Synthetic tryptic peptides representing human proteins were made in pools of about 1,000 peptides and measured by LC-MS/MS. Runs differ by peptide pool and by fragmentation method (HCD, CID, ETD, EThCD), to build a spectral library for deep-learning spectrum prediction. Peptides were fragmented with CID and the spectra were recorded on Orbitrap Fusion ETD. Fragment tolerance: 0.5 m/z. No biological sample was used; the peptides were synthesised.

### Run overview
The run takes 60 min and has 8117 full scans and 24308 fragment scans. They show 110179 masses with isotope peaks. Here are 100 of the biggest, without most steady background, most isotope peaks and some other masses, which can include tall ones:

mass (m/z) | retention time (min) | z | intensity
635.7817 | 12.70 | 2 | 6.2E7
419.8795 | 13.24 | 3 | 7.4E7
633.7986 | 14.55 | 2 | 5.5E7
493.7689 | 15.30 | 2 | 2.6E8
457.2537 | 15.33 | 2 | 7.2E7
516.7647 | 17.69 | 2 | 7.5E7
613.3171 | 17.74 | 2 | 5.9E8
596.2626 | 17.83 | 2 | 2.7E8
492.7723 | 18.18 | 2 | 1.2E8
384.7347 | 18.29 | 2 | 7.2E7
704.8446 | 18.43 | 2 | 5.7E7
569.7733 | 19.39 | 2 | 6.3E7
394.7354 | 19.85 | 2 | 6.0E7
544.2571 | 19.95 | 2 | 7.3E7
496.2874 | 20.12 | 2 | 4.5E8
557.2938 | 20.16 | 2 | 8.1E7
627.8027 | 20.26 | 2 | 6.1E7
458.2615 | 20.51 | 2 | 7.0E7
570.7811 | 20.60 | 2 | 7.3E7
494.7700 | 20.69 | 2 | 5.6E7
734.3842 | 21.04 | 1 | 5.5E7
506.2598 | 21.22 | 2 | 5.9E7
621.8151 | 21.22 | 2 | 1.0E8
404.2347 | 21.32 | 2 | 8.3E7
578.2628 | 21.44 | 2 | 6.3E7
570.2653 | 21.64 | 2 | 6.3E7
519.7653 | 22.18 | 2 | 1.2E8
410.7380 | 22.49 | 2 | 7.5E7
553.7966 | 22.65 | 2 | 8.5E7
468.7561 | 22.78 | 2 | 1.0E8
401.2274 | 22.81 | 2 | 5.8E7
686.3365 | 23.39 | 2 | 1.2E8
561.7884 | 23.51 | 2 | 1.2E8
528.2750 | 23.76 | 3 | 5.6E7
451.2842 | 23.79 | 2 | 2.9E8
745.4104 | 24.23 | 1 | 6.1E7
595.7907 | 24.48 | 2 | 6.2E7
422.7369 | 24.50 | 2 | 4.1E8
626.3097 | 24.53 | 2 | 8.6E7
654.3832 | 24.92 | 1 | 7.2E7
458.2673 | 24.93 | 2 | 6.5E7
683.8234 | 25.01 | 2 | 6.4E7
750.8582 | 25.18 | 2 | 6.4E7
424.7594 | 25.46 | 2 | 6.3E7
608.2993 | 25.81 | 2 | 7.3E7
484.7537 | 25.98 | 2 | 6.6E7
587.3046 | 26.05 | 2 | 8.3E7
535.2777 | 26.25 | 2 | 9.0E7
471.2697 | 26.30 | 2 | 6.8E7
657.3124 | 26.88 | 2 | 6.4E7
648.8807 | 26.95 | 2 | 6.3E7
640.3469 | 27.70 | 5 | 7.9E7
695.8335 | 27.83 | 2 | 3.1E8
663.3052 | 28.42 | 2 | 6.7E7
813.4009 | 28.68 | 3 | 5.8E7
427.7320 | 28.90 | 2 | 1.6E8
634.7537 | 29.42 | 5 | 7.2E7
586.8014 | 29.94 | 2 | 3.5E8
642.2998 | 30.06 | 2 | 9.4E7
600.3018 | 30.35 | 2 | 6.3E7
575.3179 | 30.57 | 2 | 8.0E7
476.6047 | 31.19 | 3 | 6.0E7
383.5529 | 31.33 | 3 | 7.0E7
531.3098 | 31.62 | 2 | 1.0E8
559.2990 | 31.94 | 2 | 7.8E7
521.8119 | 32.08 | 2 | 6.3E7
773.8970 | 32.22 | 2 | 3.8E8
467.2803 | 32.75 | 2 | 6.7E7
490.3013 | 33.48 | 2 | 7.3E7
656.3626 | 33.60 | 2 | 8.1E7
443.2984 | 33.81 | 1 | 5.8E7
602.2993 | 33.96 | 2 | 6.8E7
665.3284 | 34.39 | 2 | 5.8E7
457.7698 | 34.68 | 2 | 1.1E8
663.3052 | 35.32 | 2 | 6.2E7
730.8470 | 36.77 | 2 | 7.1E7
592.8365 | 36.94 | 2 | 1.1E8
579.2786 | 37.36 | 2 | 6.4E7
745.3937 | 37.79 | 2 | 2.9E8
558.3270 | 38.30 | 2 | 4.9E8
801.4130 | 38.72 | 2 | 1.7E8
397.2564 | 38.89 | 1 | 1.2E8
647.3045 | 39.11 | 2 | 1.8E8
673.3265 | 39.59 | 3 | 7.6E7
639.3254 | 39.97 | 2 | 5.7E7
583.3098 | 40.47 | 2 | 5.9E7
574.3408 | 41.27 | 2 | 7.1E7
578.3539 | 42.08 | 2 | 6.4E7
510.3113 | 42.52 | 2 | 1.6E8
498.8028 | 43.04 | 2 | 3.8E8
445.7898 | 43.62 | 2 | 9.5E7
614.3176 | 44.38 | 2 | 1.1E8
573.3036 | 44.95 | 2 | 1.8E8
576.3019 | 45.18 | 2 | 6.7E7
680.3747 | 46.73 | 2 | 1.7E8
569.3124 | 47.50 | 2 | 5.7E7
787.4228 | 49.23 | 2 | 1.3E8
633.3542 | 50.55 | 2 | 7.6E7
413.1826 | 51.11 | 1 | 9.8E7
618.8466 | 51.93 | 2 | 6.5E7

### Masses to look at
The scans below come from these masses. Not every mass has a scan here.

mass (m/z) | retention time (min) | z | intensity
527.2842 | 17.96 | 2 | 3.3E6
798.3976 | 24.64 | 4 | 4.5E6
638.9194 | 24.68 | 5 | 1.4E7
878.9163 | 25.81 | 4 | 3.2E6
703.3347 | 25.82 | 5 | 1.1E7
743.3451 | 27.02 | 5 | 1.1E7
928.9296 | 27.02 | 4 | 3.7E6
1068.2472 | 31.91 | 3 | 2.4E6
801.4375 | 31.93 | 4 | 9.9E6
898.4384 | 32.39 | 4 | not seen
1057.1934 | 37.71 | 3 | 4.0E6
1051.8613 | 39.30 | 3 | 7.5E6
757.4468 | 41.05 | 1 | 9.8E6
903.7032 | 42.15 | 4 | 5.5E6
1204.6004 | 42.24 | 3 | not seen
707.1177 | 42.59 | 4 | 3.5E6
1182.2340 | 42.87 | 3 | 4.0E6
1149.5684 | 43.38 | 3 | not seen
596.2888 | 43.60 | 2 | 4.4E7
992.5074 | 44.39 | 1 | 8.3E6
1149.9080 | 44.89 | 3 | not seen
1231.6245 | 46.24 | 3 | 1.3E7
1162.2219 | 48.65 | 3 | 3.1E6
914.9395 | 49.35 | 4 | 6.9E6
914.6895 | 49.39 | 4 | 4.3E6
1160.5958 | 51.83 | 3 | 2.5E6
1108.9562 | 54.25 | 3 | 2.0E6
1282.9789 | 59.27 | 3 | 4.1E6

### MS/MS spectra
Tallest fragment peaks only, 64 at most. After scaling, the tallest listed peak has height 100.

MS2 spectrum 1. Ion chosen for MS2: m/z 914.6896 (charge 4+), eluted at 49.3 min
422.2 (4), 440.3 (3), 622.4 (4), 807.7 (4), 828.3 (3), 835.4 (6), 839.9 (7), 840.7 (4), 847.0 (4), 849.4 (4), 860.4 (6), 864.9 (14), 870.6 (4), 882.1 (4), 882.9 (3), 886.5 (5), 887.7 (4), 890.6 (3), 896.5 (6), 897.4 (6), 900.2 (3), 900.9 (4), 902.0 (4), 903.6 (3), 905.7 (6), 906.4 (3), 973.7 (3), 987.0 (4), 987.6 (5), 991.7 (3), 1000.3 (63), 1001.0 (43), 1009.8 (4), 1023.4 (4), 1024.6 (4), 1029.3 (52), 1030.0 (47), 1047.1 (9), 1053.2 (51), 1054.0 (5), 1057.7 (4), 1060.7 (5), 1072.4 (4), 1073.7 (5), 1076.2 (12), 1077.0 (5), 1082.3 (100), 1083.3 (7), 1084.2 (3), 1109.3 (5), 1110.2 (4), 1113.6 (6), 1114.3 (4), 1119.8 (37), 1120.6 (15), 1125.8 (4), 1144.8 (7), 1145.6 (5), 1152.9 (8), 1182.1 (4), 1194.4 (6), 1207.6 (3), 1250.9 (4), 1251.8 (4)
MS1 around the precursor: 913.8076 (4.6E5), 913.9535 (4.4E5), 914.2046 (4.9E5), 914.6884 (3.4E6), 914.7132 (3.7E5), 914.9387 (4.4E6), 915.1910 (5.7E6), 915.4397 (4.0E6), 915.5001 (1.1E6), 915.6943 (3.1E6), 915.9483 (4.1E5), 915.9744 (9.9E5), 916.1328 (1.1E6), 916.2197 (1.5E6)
Matched peaks:
987.0,y19++
1060.7,y20++
1207.6,y22++
1000.3,y28+++
1029.3,y29+++
1053.2,y30+++
1082.3,y31+++
1119.8,y32+++
1152.9,y33+++
1047.1,y30-H2O+++
Leading candidate: ISVLSASPVSDVSYMFGSSQSLLHSSNSSHQSSSR (confidence 0.90)

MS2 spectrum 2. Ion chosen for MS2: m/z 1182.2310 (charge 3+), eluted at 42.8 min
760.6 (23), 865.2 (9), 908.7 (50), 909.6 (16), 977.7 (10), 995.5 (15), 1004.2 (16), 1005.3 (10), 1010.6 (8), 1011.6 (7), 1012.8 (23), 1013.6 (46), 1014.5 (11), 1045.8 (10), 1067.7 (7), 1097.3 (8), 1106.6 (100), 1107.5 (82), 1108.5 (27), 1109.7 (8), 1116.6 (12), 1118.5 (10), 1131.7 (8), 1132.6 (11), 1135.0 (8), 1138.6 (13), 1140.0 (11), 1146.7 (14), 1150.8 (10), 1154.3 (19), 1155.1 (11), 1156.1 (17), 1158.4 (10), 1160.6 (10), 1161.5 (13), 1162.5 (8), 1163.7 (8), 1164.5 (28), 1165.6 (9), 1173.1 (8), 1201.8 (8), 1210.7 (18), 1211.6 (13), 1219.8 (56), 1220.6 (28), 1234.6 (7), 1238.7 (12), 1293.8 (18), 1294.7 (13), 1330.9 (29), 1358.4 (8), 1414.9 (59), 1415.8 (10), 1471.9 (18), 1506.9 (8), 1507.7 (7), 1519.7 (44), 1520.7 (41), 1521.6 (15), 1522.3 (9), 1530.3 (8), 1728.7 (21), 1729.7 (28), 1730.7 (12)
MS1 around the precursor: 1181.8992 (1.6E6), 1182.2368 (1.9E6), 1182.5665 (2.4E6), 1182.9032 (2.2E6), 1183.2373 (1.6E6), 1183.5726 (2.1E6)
Matched peaks:
1106.6,y9+
1234.6,y10+
1519.7,y13+
760.6,y13++
908.7,y16++
1138.6,b11+
1728.7,b16+
1013.6,b19++
1156.1,b22++
1219.8,b23++
1107.5,y9+ isotope
1520.7,y13+ isotope
Leading candidate: LGSHPLLFSGEVDC[+57.0215]TDPQ[+0.9840]APSTQPPTC[+57.0215]YVELK (confidence 0.45); or LGSHPLLFSGEVDC[+57.0215]TDPQAPSTQPPTC[+57.0215]YVELK isolated at M+1 (confidence 0.25)

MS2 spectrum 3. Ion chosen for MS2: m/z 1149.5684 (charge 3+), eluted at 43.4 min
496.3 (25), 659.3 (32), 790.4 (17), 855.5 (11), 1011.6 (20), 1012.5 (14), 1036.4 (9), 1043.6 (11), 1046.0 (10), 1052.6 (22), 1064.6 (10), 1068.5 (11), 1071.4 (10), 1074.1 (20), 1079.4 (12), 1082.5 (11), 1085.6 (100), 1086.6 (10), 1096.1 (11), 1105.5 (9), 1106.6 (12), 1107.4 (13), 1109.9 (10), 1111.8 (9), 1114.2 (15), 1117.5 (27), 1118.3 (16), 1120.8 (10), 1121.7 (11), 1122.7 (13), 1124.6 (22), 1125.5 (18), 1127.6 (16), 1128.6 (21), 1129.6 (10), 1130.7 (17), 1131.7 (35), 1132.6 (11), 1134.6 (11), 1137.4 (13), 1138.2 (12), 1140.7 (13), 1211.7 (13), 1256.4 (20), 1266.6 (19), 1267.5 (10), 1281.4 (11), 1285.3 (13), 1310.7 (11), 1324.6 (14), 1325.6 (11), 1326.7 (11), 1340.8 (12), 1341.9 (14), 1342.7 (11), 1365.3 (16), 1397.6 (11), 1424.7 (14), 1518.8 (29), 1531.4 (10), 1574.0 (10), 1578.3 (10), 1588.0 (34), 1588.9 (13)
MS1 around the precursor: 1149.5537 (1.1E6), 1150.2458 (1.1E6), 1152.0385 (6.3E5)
Matched peaks:
1124.6,y10+
1211.7,y11+
1324.6,y12+
1134.6,y21++
1518.8,y27++
1130.7,y30+++
1588.0,b29++
1106.6,y10-H2O+
790.4,b7-NH3+
1085.6,y20++ or b30-H2O+++
1125.5,y10+ isotope
1325.6,y12+ isotope
Leading candidate: GPQQPIWKPFPN[+0.9840]Q[+0.9840]DSDSVVLSGTDSELHIPR (confidence 0.60)

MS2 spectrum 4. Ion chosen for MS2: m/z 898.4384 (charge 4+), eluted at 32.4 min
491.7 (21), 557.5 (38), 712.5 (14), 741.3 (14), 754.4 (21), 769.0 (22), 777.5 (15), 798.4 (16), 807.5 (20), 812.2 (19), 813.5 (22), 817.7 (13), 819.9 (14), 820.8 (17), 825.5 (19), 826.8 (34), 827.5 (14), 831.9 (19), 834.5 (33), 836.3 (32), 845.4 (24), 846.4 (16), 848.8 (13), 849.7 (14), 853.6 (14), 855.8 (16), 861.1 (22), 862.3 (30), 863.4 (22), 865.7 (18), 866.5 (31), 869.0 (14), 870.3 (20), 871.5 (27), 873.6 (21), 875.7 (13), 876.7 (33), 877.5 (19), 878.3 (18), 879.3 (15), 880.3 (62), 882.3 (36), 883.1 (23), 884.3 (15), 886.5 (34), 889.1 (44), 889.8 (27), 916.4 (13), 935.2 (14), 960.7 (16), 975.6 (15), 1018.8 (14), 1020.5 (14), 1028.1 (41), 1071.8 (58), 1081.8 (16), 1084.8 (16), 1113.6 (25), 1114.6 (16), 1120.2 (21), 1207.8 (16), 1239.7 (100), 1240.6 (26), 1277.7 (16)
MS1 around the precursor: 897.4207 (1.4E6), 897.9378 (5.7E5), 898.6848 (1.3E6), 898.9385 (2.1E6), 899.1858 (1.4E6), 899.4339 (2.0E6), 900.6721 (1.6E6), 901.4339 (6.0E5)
Matched peaks:
741.3,y6+
812.2,y7+
1028.1,y20++
1084.8,y21++
1120.2,y22++
1239.7,y25++
826.8,y25+++
1071.8,y32+++
845.4,b8+
491.7,b9++
1113.6,b10+
557.5,b10++
712.5,b14++
769.0,b15++
1018.8,b21++
846.4,b8+ isotope
1114.6,b10+ isotope
Leading candidate: SYKPNLAAHMPAAALNAAGSVHSPSTSM[+15.9949]ATSSQYR (confidence 0.98)

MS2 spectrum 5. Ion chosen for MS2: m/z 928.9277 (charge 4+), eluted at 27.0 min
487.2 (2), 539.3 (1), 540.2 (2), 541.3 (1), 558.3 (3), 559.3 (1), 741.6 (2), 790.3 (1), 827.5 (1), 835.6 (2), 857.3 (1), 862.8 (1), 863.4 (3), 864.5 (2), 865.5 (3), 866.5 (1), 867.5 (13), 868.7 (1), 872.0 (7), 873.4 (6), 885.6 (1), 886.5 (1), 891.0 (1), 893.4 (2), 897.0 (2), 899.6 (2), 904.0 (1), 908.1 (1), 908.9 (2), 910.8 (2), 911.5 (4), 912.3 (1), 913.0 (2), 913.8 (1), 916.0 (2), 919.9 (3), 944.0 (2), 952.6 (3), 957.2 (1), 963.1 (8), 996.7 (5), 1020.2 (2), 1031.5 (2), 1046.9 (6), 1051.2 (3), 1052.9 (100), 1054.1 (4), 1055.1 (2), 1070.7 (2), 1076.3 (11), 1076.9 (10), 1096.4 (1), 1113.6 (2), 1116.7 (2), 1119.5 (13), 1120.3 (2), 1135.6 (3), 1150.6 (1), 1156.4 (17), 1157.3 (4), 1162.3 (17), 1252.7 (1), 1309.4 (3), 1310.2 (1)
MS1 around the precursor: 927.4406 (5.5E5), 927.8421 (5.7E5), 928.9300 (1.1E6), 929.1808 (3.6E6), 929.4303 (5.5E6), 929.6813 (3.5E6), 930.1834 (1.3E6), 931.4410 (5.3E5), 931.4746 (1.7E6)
Matched peaks:
1156.4,y11+
741.6,y14++
952.6,y18++
1135.6,y22++
1309.4,y25++
963.1,y28+++
996.7,y29+++
1020.2,y30+++
1052.9,y31+++
1076.3,y32+++
1119.5,y33+++
1162.3,y34+++
558.3,b5+
559.3,b5+ isotope
1157.3,y11+ isotope
Leading candidate: TQQEAPATGPDLPHPGPDGHLDTHSGLSSNSSM[+15.9949]TTR (confidence 0.90)

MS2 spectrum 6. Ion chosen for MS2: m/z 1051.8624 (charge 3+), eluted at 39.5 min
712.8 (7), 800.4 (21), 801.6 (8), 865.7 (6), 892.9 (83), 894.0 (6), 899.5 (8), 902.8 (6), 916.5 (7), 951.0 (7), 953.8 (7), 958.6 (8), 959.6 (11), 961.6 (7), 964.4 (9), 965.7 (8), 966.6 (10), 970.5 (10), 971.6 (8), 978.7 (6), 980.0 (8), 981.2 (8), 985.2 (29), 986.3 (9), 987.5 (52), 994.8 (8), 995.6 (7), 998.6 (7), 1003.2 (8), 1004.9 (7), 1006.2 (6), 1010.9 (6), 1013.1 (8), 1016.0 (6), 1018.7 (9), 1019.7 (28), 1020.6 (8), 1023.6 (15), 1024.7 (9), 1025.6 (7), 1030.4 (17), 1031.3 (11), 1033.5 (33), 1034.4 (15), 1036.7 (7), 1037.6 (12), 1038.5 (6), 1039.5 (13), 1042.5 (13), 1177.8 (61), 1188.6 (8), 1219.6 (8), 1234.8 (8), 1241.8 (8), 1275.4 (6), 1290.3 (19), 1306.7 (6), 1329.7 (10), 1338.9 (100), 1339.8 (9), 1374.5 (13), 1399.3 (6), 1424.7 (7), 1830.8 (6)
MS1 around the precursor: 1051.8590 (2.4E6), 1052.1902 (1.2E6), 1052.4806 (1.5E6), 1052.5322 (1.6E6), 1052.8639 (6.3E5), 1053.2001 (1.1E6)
Matched peaks:
899.5,y9+
998.6,y10+
1424.7,y16+
712.8,y16++
1177.8,y24++
1241.8,y26++
1290.3,y27++
1338.9,y28++
892.9,y28+++
1374.5,y29++
959.6,y30+++
800.4,b8+
865.7,b16++
1037.6,y11-H2O+
1329.7,y28-H2O++
1219.6,b25-NH3++ or b25-H2O++
801.6,b8+ isotope
Leading candidate: MFQAPPGAPPPHPQLYPGGTGGVLSGPPM[+15.9949]GPK (confidence 0.90)

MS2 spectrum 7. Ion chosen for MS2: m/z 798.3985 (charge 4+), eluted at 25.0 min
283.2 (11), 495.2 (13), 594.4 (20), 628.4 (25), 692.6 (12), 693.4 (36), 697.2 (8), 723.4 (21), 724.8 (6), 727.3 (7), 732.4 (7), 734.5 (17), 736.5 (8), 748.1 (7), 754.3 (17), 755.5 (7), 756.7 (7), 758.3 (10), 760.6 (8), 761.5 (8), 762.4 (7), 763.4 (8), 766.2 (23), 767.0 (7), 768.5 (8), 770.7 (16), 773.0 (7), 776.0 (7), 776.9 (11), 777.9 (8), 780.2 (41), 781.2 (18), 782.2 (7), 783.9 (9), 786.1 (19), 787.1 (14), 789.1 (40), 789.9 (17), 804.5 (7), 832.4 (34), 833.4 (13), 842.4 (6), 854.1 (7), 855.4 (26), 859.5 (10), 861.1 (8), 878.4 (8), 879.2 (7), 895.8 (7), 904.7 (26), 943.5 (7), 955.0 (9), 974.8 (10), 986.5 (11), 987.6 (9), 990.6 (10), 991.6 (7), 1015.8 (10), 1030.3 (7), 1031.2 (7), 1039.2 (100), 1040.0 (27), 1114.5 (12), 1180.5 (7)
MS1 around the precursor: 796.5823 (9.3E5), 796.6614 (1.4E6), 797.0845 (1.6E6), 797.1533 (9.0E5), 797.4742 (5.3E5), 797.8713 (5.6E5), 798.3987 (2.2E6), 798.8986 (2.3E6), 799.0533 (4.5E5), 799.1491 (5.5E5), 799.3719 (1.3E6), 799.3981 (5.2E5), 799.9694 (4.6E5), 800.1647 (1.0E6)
Matched peaks:
842.4,y9+
1180.5,y13+
761.5,y16++
854.1,y18++
904.7,y19++
990.6,y21++
1039.2,y22++
693.4,y22+++
855.4,y27+++
628.4,b6+
832.4,b8+
986.5,b10+
1114.5,b11+
692.6,b14++
783.9,b24+++
1015.8,b32+++
495.2,b5-H2O+
804.5,a8+
833.4,b8+ isotope
Leading candidate: GERGLDGFPGKPGDTGQQGRPGPSGVAGPQGEK (confidence 0.90)

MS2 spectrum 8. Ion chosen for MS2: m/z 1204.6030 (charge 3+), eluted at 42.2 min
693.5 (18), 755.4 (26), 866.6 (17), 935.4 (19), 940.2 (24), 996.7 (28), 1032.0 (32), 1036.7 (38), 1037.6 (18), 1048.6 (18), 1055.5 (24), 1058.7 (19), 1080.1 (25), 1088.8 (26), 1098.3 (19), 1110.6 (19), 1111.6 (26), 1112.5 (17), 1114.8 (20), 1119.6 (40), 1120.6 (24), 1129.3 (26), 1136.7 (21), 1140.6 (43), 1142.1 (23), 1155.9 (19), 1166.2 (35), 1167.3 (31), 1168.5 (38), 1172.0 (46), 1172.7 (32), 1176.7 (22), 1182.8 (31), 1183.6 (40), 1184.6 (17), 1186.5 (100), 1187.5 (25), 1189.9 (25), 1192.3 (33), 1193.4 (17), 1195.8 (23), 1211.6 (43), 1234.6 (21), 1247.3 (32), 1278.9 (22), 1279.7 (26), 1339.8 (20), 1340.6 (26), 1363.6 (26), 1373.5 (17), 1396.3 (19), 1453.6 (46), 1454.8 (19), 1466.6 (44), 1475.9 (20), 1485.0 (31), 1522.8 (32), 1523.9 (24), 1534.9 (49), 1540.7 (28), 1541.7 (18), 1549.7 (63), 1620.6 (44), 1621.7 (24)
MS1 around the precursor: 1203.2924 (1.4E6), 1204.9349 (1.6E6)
Matched peaks:
935.4,y8+
1048.6,y9+
1119.6,y10+
1234.6,y11+
1363.6,y12+
1549.7,y14+
1620.6,y15+
1036.7,y19++
1080.1,y20++
1136.7,y21++
1466.6,y27++
1534.9,y28++
1142.1,y31+++
1055.5,b9+
1211.6,b11+
1340.6,b12+
1453.6,b13+
1540.7,b14+
940.2,b17++
996.7,b18++
1032.0,b19++
1189.9,b22++
1247.3,b23++
1396.3,b26++
1120.6,y10+ isotope
1454.8,b13+ isotope
1541.7,b14+ isotope
1621.7,y15+ isotope
Leading candidate: TSNQLHC[+57.0215]TLGVEISPKLLAGEEDALNQTSEQTK (confidence 0.99)

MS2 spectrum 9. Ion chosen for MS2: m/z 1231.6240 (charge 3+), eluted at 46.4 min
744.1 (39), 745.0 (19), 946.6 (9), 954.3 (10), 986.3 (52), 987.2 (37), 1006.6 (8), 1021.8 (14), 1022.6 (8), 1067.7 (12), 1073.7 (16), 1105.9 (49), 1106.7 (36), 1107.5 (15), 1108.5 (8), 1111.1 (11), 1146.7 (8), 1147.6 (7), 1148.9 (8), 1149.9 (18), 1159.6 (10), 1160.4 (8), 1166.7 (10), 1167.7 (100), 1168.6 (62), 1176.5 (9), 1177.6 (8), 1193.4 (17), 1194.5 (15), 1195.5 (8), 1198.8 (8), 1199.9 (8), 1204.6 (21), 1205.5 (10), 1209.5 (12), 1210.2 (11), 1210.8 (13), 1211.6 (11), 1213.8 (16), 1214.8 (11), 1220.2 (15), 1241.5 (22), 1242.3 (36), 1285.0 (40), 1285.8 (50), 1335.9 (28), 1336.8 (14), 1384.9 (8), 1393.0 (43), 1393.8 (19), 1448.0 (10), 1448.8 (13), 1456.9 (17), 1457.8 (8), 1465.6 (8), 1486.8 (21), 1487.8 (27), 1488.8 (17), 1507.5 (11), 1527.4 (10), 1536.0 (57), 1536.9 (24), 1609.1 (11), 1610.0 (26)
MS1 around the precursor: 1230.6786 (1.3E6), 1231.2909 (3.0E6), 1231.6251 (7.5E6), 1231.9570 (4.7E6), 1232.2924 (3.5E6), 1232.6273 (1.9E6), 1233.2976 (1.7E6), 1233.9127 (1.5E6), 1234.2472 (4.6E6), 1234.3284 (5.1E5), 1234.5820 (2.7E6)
Matched peaks: -
Leading candidate: no reliable match

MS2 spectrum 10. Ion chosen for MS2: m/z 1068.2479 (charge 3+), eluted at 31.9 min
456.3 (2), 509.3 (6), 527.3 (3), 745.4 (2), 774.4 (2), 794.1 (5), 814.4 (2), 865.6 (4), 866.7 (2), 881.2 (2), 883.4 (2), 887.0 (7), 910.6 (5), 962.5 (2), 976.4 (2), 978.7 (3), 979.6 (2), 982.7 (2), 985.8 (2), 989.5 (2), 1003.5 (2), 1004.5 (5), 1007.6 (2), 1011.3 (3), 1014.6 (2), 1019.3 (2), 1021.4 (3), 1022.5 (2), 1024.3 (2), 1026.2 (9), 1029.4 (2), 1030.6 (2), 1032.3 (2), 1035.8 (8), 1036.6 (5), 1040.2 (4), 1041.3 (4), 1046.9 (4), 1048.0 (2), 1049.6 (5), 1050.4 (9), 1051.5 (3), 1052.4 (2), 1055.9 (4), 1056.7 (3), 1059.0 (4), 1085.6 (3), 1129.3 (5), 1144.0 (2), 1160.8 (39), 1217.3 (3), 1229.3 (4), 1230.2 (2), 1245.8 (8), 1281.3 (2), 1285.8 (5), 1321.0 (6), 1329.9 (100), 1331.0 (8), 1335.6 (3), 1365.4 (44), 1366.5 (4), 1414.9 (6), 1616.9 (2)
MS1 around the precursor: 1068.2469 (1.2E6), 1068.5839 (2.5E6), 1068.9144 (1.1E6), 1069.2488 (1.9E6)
Matched peaks:
794.1,y15++
1026.2,y20++
1217.3,y24++
1245.8,y25++
1281.3,y26++
1329.9,y27++
1365.4,y28++
1414.9,y29++
1616.9,b18+
527.3,b6-H2O+
962.5,b11-H2O+
1160.8,y23++ or b25++
Leading candidate: TATTVAPAGIPATPGPVNPPPPEVSNPSKPGRK (confidence 0.90)

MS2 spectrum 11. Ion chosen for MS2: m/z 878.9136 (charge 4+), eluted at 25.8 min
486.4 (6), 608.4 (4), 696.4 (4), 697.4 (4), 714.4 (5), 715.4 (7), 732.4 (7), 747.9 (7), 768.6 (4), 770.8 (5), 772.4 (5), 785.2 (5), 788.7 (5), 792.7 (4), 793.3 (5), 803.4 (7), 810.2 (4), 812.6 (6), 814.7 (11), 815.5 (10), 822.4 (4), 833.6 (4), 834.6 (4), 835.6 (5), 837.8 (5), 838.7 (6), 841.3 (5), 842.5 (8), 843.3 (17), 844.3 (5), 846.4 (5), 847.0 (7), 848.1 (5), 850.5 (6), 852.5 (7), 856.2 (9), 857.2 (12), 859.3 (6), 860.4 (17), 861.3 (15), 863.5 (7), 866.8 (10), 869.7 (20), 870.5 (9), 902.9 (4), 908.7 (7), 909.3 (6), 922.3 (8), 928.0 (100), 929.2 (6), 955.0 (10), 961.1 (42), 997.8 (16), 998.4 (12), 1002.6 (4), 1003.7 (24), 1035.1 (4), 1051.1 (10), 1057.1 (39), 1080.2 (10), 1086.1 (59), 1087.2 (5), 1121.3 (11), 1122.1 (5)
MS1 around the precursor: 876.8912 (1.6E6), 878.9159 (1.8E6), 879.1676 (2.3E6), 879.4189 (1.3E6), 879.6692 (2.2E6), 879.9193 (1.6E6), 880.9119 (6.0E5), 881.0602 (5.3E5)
Matched peaks:
843.3,y7+
1121.3,y19++
856.2,y22+++
928.0,y25+++
961.1,y26+++
1057.1,y28+++
1086.1,y29+++
732.4,b7+
714.4,b7-H2O+
1003.7,y27+++ or b28-H2O+++
844.3,y7+ isotope
Leading candidate: SGLSC[+57.0215]QVGSATSHPVSC[+57.0215]QEPIDEDQRISPKDK (confidence 0.98)

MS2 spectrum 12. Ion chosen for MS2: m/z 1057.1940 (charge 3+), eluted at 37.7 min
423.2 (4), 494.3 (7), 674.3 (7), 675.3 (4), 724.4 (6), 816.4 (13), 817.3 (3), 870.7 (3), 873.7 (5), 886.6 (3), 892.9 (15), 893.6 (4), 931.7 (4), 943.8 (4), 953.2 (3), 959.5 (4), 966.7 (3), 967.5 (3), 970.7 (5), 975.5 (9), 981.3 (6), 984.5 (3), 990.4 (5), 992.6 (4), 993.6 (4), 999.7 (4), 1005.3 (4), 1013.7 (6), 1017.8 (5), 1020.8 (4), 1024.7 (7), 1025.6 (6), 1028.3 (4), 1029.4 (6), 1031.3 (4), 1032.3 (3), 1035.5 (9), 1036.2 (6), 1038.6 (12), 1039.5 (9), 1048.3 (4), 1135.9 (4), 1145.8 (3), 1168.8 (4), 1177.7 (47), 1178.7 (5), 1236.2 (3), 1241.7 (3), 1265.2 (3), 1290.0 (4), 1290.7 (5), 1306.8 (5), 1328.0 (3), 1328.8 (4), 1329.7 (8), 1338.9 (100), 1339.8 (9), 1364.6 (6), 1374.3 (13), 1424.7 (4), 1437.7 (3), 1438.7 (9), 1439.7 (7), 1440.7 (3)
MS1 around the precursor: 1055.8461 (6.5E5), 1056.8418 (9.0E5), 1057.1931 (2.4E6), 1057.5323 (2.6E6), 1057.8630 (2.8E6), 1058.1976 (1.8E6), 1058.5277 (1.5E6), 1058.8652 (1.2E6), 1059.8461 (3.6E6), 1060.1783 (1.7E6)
Against scan 6, the neutral mass is about 15.99 Da heavier. Recurring here: scan 6's y16+, y24++, y26++, y28++, y28+++ and y29++. Shifted by that mass: that scan's b8+ to 816.4.
Matched peaks:
1424.7,y16+
1177.7,y24++
1241.7,y26++
1338.9,y28++
892.9,y28+++
1374.3,y29++
1438.7,y30++
423.2,b3+
494.3,b4+
816.4,b8+
1236.2,b25++
1038.6,y11-NH3+
1329.7,y28-H2O++
992.6,b10-H2O+
817.3,b8+ isotope
1039.5,y11-NH3+ isotope
Leading candidate: M[+15.9949]FQAPPGAPPPHPQLYPGGTGGVLSGPPM[+15.9949]GPK (confidence 0.90)

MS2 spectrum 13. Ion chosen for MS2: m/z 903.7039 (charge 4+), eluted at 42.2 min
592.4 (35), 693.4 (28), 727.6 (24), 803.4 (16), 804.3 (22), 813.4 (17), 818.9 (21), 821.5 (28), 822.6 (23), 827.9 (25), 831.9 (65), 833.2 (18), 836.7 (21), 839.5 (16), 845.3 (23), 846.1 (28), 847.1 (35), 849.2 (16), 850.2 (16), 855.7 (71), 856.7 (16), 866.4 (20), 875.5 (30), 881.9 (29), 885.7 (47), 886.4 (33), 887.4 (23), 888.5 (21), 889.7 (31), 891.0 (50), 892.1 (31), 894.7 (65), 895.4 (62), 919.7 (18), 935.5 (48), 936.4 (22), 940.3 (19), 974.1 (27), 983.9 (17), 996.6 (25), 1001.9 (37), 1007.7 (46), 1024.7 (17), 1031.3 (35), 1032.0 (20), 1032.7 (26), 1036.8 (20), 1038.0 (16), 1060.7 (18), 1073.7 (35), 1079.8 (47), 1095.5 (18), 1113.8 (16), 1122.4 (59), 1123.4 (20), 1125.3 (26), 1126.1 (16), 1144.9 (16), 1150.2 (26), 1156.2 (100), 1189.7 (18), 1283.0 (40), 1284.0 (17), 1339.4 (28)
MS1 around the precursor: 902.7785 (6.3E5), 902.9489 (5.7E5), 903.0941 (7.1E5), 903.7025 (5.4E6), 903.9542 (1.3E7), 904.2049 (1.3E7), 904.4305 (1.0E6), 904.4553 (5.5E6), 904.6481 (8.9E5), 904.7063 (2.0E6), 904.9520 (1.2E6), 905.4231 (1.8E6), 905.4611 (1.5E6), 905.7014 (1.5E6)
Same neutral mass as scan 8, at another charge and at about the same time. Shared peaks include that scan's b17++, b18++, b19++, b22++ and y8+.
Matched peaks:
592.4,y5+
693.4,y6+
821.5,y7+
935.5,y8+
891.0,y25+++
727.6,b13++
940.3,b17++
996.6,b18++
1032.0,b19++
1060.7,b20++
1125.3,b21++
1189.7,b22++
831.9,b23+++
1283.0,b24++
855.7,b24+++
1339.4,b25++
1007.7,b28+++
1122.4,b31+++
1156.2,b32+++
803.4,y7-H2O+
1095.5,b10-NH3+
1036.8,y19++ or b29+++
1079.8,b30+++ or y20++
936.4,y8+ isotope
Leading candidate: TSNQLHC[+57.0215]TLGVEISPKLLAGEEDALNQTSEQTK (confidence 0.99)

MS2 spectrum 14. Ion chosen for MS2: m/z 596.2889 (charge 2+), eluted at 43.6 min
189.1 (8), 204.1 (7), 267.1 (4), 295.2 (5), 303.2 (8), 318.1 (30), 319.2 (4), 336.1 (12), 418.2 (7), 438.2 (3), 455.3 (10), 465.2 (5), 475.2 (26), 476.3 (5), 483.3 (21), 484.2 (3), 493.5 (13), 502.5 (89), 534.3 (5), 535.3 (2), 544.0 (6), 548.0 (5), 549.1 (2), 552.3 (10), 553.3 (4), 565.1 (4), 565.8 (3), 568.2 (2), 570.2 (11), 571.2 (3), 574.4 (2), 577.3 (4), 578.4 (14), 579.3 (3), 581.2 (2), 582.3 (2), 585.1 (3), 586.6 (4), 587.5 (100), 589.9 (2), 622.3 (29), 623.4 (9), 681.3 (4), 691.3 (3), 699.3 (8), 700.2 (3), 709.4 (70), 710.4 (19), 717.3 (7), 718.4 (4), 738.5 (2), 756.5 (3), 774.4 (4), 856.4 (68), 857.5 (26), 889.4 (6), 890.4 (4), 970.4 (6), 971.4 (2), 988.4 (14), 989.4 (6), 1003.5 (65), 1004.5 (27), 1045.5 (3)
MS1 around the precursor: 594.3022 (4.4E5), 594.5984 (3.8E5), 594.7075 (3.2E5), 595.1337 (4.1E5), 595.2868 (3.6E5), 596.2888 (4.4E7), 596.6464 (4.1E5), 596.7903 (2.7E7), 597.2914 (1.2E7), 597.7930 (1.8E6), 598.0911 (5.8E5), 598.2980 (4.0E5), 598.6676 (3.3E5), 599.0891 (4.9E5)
Matched peaks: -
Leading candidate: none found

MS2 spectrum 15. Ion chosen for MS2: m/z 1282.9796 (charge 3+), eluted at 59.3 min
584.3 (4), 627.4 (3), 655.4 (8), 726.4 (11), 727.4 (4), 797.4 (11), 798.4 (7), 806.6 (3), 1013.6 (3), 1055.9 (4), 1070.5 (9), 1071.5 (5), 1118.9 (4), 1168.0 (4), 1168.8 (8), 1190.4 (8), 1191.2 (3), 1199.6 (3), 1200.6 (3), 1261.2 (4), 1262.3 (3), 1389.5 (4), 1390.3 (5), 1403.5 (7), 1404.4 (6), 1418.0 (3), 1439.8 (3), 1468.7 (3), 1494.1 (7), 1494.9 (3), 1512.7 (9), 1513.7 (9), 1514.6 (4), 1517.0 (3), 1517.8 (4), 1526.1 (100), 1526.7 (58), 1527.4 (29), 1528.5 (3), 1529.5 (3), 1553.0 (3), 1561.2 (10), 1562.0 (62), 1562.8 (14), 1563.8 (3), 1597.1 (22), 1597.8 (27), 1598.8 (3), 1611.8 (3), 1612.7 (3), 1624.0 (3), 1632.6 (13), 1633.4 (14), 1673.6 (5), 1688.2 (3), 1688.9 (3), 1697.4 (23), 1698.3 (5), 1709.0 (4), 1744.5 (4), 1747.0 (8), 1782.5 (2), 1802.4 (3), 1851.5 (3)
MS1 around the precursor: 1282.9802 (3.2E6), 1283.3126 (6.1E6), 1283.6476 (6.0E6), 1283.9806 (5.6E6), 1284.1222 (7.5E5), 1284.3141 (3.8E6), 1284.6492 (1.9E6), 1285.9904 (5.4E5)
Matched peaks:
1013.6,y10+
1199.6,y12+
1512.7,y15+
1611.8,y16+
1190.4,y23++
1526.1,y29++
1561.2,y30++
1597.1,y31++
1632.6,y32++
655.4,b8+
726.4,b9+
797.4,b10+
1468.7,b16+
1070.5,y11+ or a13+
727.4,b9+ isotope
798.4,b10+ isotope
1513.7,y15+ isotope
1612.7,y16+ isotope
Leading candidate: AAAAAVEAAAPM[+15.9949]GALWGLVHDFVVGQQEGPADQVAADVK (confidence 0.90)

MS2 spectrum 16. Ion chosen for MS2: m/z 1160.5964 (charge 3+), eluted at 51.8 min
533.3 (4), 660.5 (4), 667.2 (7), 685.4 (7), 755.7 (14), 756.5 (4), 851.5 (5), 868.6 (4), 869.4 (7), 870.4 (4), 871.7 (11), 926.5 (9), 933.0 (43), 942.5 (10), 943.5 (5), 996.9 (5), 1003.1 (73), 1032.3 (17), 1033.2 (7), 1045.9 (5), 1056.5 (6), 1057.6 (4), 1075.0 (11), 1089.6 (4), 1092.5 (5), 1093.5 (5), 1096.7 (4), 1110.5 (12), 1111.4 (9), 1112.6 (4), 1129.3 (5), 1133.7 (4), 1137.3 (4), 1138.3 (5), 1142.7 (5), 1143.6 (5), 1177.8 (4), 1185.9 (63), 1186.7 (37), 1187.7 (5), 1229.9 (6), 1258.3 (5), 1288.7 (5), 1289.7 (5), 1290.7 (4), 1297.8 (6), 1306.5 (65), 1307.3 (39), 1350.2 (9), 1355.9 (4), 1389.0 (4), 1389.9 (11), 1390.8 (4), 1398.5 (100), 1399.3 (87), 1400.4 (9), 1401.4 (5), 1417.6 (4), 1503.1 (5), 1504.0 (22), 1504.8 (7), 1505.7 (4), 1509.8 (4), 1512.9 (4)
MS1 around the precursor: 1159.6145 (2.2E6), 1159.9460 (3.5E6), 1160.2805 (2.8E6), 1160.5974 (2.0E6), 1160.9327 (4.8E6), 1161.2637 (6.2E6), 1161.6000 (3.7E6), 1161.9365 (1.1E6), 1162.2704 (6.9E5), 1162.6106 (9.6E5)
Matched peaks:
1056.5,y9+
1057.6,y9+ isotope
Leading candidate: IQVNNMAQVLHTQSAVM[+15.9949]DGAPDSALRQLLSQK (confidence 0.35)

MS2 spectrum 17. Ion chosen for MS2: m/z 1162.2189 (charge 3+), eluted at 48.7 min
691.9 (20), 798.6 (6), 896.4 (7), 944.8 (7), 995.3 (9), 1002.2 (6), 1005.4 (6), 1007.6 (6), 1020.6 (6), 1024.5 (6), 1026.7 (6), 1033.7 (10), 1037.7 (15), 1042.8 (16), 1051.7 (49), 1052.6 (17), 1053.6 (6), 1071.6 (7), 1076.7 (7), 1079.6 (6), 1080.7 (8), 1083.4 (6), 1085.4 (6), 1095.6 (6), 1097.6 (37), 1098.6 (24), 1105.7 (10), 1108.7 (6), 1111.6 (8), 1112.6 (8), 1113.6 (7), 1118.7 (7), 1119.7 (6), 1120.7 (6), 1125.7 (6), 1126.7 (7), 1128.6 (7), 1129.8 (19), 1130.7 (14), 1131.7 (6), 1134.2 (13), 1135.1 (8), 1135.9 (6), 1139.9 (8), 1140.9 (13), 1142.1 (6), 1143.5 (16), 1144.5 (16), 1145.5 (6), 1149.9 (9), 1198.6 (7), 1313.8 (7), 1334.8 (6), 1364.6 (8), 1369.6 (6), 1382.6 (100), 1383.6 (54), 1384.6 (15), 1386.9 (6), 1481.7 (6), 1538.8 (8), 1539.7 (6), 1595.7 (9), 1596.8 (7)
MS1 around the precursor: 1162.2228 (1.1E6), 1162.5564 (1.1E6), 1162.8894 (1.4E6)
Matched peaks:
896.4,y9+
1198.6,y12+
1382.6,y14+
691.9,y14++
1481.7,y15+
1595.7,y17+
798.6,y17++
1105.7,y22++
1002.2,b18++
1051.7,b19++
1143.5,b21++
1364.6,y14-H2O+
1369.6,b12-H2O+
1042.8,b19-H2O++
1538.8,y16+ or b29++
1383.6,y14+ isotope
1596.8,y17+ isotope
Leading candidate: EQPLKGEIESYLMELQGGVPSSSQDSQASSSSK isolated at M+1 (confidence 0.75); or EQ[+0.9840]PLKGEIESYLMELQGGVPSSSQDSQASSSSK (confidence 0.05); or EQPLKGEIESYLMELQ[+0.9840]GGVPSSSQDSQASSSSK (confidence 0.05)

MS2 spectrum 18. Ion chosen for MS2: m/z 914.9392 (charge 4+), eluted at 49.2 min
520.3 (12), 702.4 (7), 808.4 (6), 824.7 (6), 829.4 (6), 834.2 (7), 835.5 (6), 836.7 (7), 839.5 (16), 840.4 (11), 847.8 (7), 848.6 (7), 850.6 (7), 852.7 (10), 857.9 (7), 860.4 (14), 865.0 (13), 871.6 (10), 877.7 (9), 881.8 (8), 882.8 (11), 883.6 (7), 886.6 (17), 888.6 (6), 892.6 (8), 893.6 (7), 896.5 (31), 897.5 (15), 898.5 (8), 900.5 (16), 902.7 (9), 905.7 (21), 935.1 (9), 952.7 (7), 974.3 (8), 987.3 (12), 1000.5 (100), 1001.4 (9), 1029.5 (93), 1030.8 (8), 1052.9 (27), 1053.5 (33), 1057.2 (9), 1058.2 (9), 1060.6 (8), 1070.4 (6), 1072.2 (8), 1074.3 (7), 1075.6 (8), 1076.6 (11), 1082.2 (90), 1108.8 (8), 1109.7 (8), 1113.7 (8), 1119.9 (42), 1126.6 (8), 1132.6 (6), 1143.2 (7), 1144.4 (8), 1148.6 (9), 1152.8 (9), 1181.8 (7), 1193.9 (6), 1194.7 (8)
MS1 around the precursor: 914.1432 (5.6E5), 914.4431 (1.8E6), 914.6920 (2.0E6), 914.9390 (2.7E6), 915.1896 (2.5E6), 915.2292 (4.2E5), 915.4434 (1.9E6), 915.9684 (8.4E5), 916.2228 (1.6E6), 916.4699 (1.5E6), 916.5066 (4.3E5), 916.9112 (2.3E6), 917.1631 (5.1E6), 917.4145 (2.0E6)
Matched peaks:
1076.6,y10+
987.3,y19++
1060.6,y20++
935.1,y26+++
1000.5,y28+++
1029.5,y29+++
1052.9,y30+++
1082.2,y31+++
1119.9,y32+++
1152.8,y33+++
Leading candidate: ISVLSASPVSDVSYMFGSSQSLLHSSNSSHQSSSR isolated at M+1 (confidence 0.50); or ISVLSASPVSDVSYMFGSSQSLLHSSNSSHQ[+0.9840]SSSR (confidence 0.05); or ISVLSASPVSDVSYMFGSSQSLLHSSN[+0.9840]SSHQSSSR (confidence 0.05)

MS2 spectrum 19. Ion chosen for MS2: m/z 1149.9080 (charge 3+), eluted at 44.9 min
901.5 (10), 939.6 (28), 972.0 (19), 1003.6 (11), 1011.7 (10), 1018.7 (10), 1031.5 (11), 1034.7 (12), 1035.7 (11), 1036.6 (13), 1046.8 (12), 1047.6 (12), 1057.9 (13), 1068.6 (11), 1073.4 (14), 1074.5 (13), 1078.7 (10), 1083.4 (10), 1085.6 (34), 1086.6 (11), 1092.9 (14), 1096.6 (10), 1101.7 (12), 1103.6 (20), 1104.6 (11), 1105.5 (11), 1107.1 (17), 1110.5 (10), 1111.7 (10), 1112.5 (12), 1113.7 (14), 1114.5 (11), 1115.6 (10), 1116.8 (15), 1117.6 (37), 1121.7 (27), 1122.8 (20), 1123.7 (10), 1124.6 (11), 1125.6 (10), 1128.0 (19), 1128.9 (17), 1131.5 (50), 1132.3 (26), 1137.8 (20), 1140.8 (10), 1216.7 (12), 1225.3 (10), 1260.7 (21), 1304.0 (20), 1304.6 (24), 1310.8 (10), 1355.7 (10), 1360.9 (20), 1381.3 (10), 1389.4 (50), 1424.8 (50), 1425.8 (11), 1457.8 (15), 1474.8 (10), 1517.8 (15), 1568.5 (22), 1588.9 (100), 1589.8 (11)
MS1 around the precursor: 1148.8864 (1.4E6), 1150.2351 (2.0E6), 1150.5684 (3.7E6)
Matched peaks:
939.6,y17++
1103.6,y20++
1225.3,y22++
1260.7,y23++
1360.9,y25++
1389.4,y26++
1424.8,y27++
1517.8,y29++
1568.5,y30++
1355.7,b14+
1588.9,b31++
Leading candidate: NVVTSVAGLSAQDISQPLQNSFIHTGHGDSDPR (confidence 0.99)

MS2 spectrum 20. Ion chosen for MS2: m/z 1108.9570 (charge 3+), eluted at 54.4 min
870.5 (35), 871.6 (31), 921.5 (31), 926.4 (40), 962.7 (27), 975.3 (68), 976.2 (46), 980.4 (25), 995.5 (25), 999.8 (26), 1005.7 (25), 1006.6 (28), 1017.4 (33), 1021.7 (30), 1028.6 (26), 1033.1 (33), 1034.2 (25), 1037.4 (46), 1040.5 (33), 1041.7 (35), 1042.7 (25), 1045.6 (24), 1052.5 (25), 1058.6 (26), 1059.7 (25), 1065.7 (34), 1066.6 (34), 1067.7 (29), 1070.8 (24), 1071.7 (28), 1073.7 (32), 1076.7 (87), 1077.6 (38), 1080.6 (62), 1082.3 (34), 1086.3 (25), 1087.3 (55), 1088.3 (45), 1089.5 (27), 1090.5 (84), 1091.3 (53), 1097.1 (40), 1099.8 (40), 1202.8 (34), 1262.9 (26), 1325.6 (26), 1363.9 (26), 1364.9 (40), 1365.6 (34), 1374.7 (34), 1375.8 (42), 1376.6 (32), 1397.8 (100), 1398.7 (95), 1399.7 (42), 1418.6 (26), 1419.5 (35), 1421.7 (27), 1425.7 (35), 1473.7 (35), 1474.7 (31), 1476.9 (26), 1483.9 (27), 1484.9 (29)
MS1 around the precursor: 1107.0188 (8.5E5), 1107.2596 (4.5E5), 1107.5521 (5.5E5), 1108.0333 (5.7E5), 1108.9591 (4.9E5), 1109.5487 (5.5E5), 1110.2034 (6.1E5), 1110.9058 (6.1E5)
Matched peaks:
870.5,y8+
1040.5,y10+
1397.8,y13+
926.4,y17++
1033.1,y19++
1364.9,y25++
921.5,b8+
1374.7,b12+
1473.7,b13+
1425.7,b26++
1398.7,y13+ isotope
1474.7,b13+ isotope
Leading candidate: KPIQEPEVPQIDVPN[+0.9840]LKPIFGIPLADAVER isolated at M+1 (confidence 0.60); or KPIQEPEVPQIDVPNLKPIFGIPLADAVER isolated at M+2 (confidence 0.10)

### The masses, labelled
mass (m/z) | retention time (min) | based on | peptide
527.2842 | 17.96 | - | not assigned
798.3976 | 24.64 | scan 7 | GERGLDGFPGKPGDTGQQGRPGPSGVAGPQGEK
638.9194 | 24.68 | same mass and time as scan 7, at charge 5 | GERGLDGFPGKPGDTGQQGRPGPSGVAGPQGEK
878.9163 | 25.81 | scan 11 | SGLSC[+57.0215]QVGSATSHPVSC[+57.0215]QEPIDEDQRISPKDK
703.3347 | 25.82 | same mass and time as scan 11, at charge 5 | SGLSC[+57.0215]QVGSATSHPVSC[+57.0215]QEPIDEDQRISPKDK
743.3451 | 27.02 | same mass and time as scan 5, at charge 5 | TQQEAPATGPDLPHPGPDGHLDTHSGLSSNSSM[+15.9949]TTR
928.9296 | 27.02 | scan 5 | TQQEAPATGPDLPHPGPDGHLDTHSGLSSNSSM[+15.9949]TTR
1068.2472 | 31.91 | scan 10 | TATTVAPAGIPATPGPVNPPPPEVSNPSKPGRK
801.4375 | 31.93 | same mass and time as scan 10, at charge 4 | TATTVAPAGIPATPGPVNPPPPEVSNPSKPGRK
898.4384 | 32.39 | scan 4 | SYKPNLAAHMPAAALNAAGSVHSPSTSM[+15.9949]ATSSQYR
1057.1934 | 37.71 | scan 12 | M[+15.9949]FQAPPGAPPPHPQLYPGGTGGVLSGPPM[+15.9949]GPK
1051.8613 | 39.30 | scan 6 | MFQAPPGAPPPHPQLYPGGTGGVLSGPPM[+15.9949]GPK
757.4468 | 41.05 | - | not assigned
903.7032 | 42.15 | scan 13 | TSNQLHC[+57.0215]TLGVEISPKLLAGEEDALNQTSEQTK
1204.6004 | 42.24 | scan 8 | TSNQLHC[+57.0215]TLGVEISPKLLAGEEDALNQTSEQTK
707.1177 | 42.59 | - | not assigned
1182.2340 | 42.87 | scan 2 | LGSHPLLFSGEVDC[+57.0215]TDPQ[+0.9840]APSTQPPTC[+57.0215]YVELK (only a guess)
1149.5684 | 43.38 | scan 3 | GPQQPIWKPFPN[+0.9840]Q[+0.9840]DSDSVVLSGTDSELHIPR (uncertain)
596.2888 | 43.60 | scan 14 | not assigned
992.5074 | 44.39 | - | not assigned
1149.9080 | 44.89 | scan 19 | NVVTSVAGLSAQDISQPLQNSFIHTGHGDSDPR
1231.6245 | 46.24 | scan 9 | not assigned
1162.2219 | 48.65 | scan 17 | EQPLKGEIESYLMELQGGVPSSSQDSQASSSSK isolated at M+1 (modification uncertain)
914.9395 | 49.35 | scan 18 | ISVLSASPVSDVSYMFGSSQSLLHSSNSSHQSSSR isolated at M+1 (uncertain)
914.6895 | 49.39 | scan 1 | ISVLSASPVSDVSYMFGSSQSLLHSSNSSHQSSSR
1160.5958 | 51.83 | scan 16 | IQVNNMAQVLHTQSAVM[+15.9949]DGAPDSALRQLLSQK (only a guess)
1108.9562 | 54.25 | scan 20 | KPIQEPEVPQIDVPN[+0.9840]LKPIFGIPLADAVER isolated at M+1 (uncertain)
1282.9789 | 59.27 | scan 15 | AAAAAVEAAAPM[+15.9949]GALWGLVHDFVVGQQEGPADQVAADVK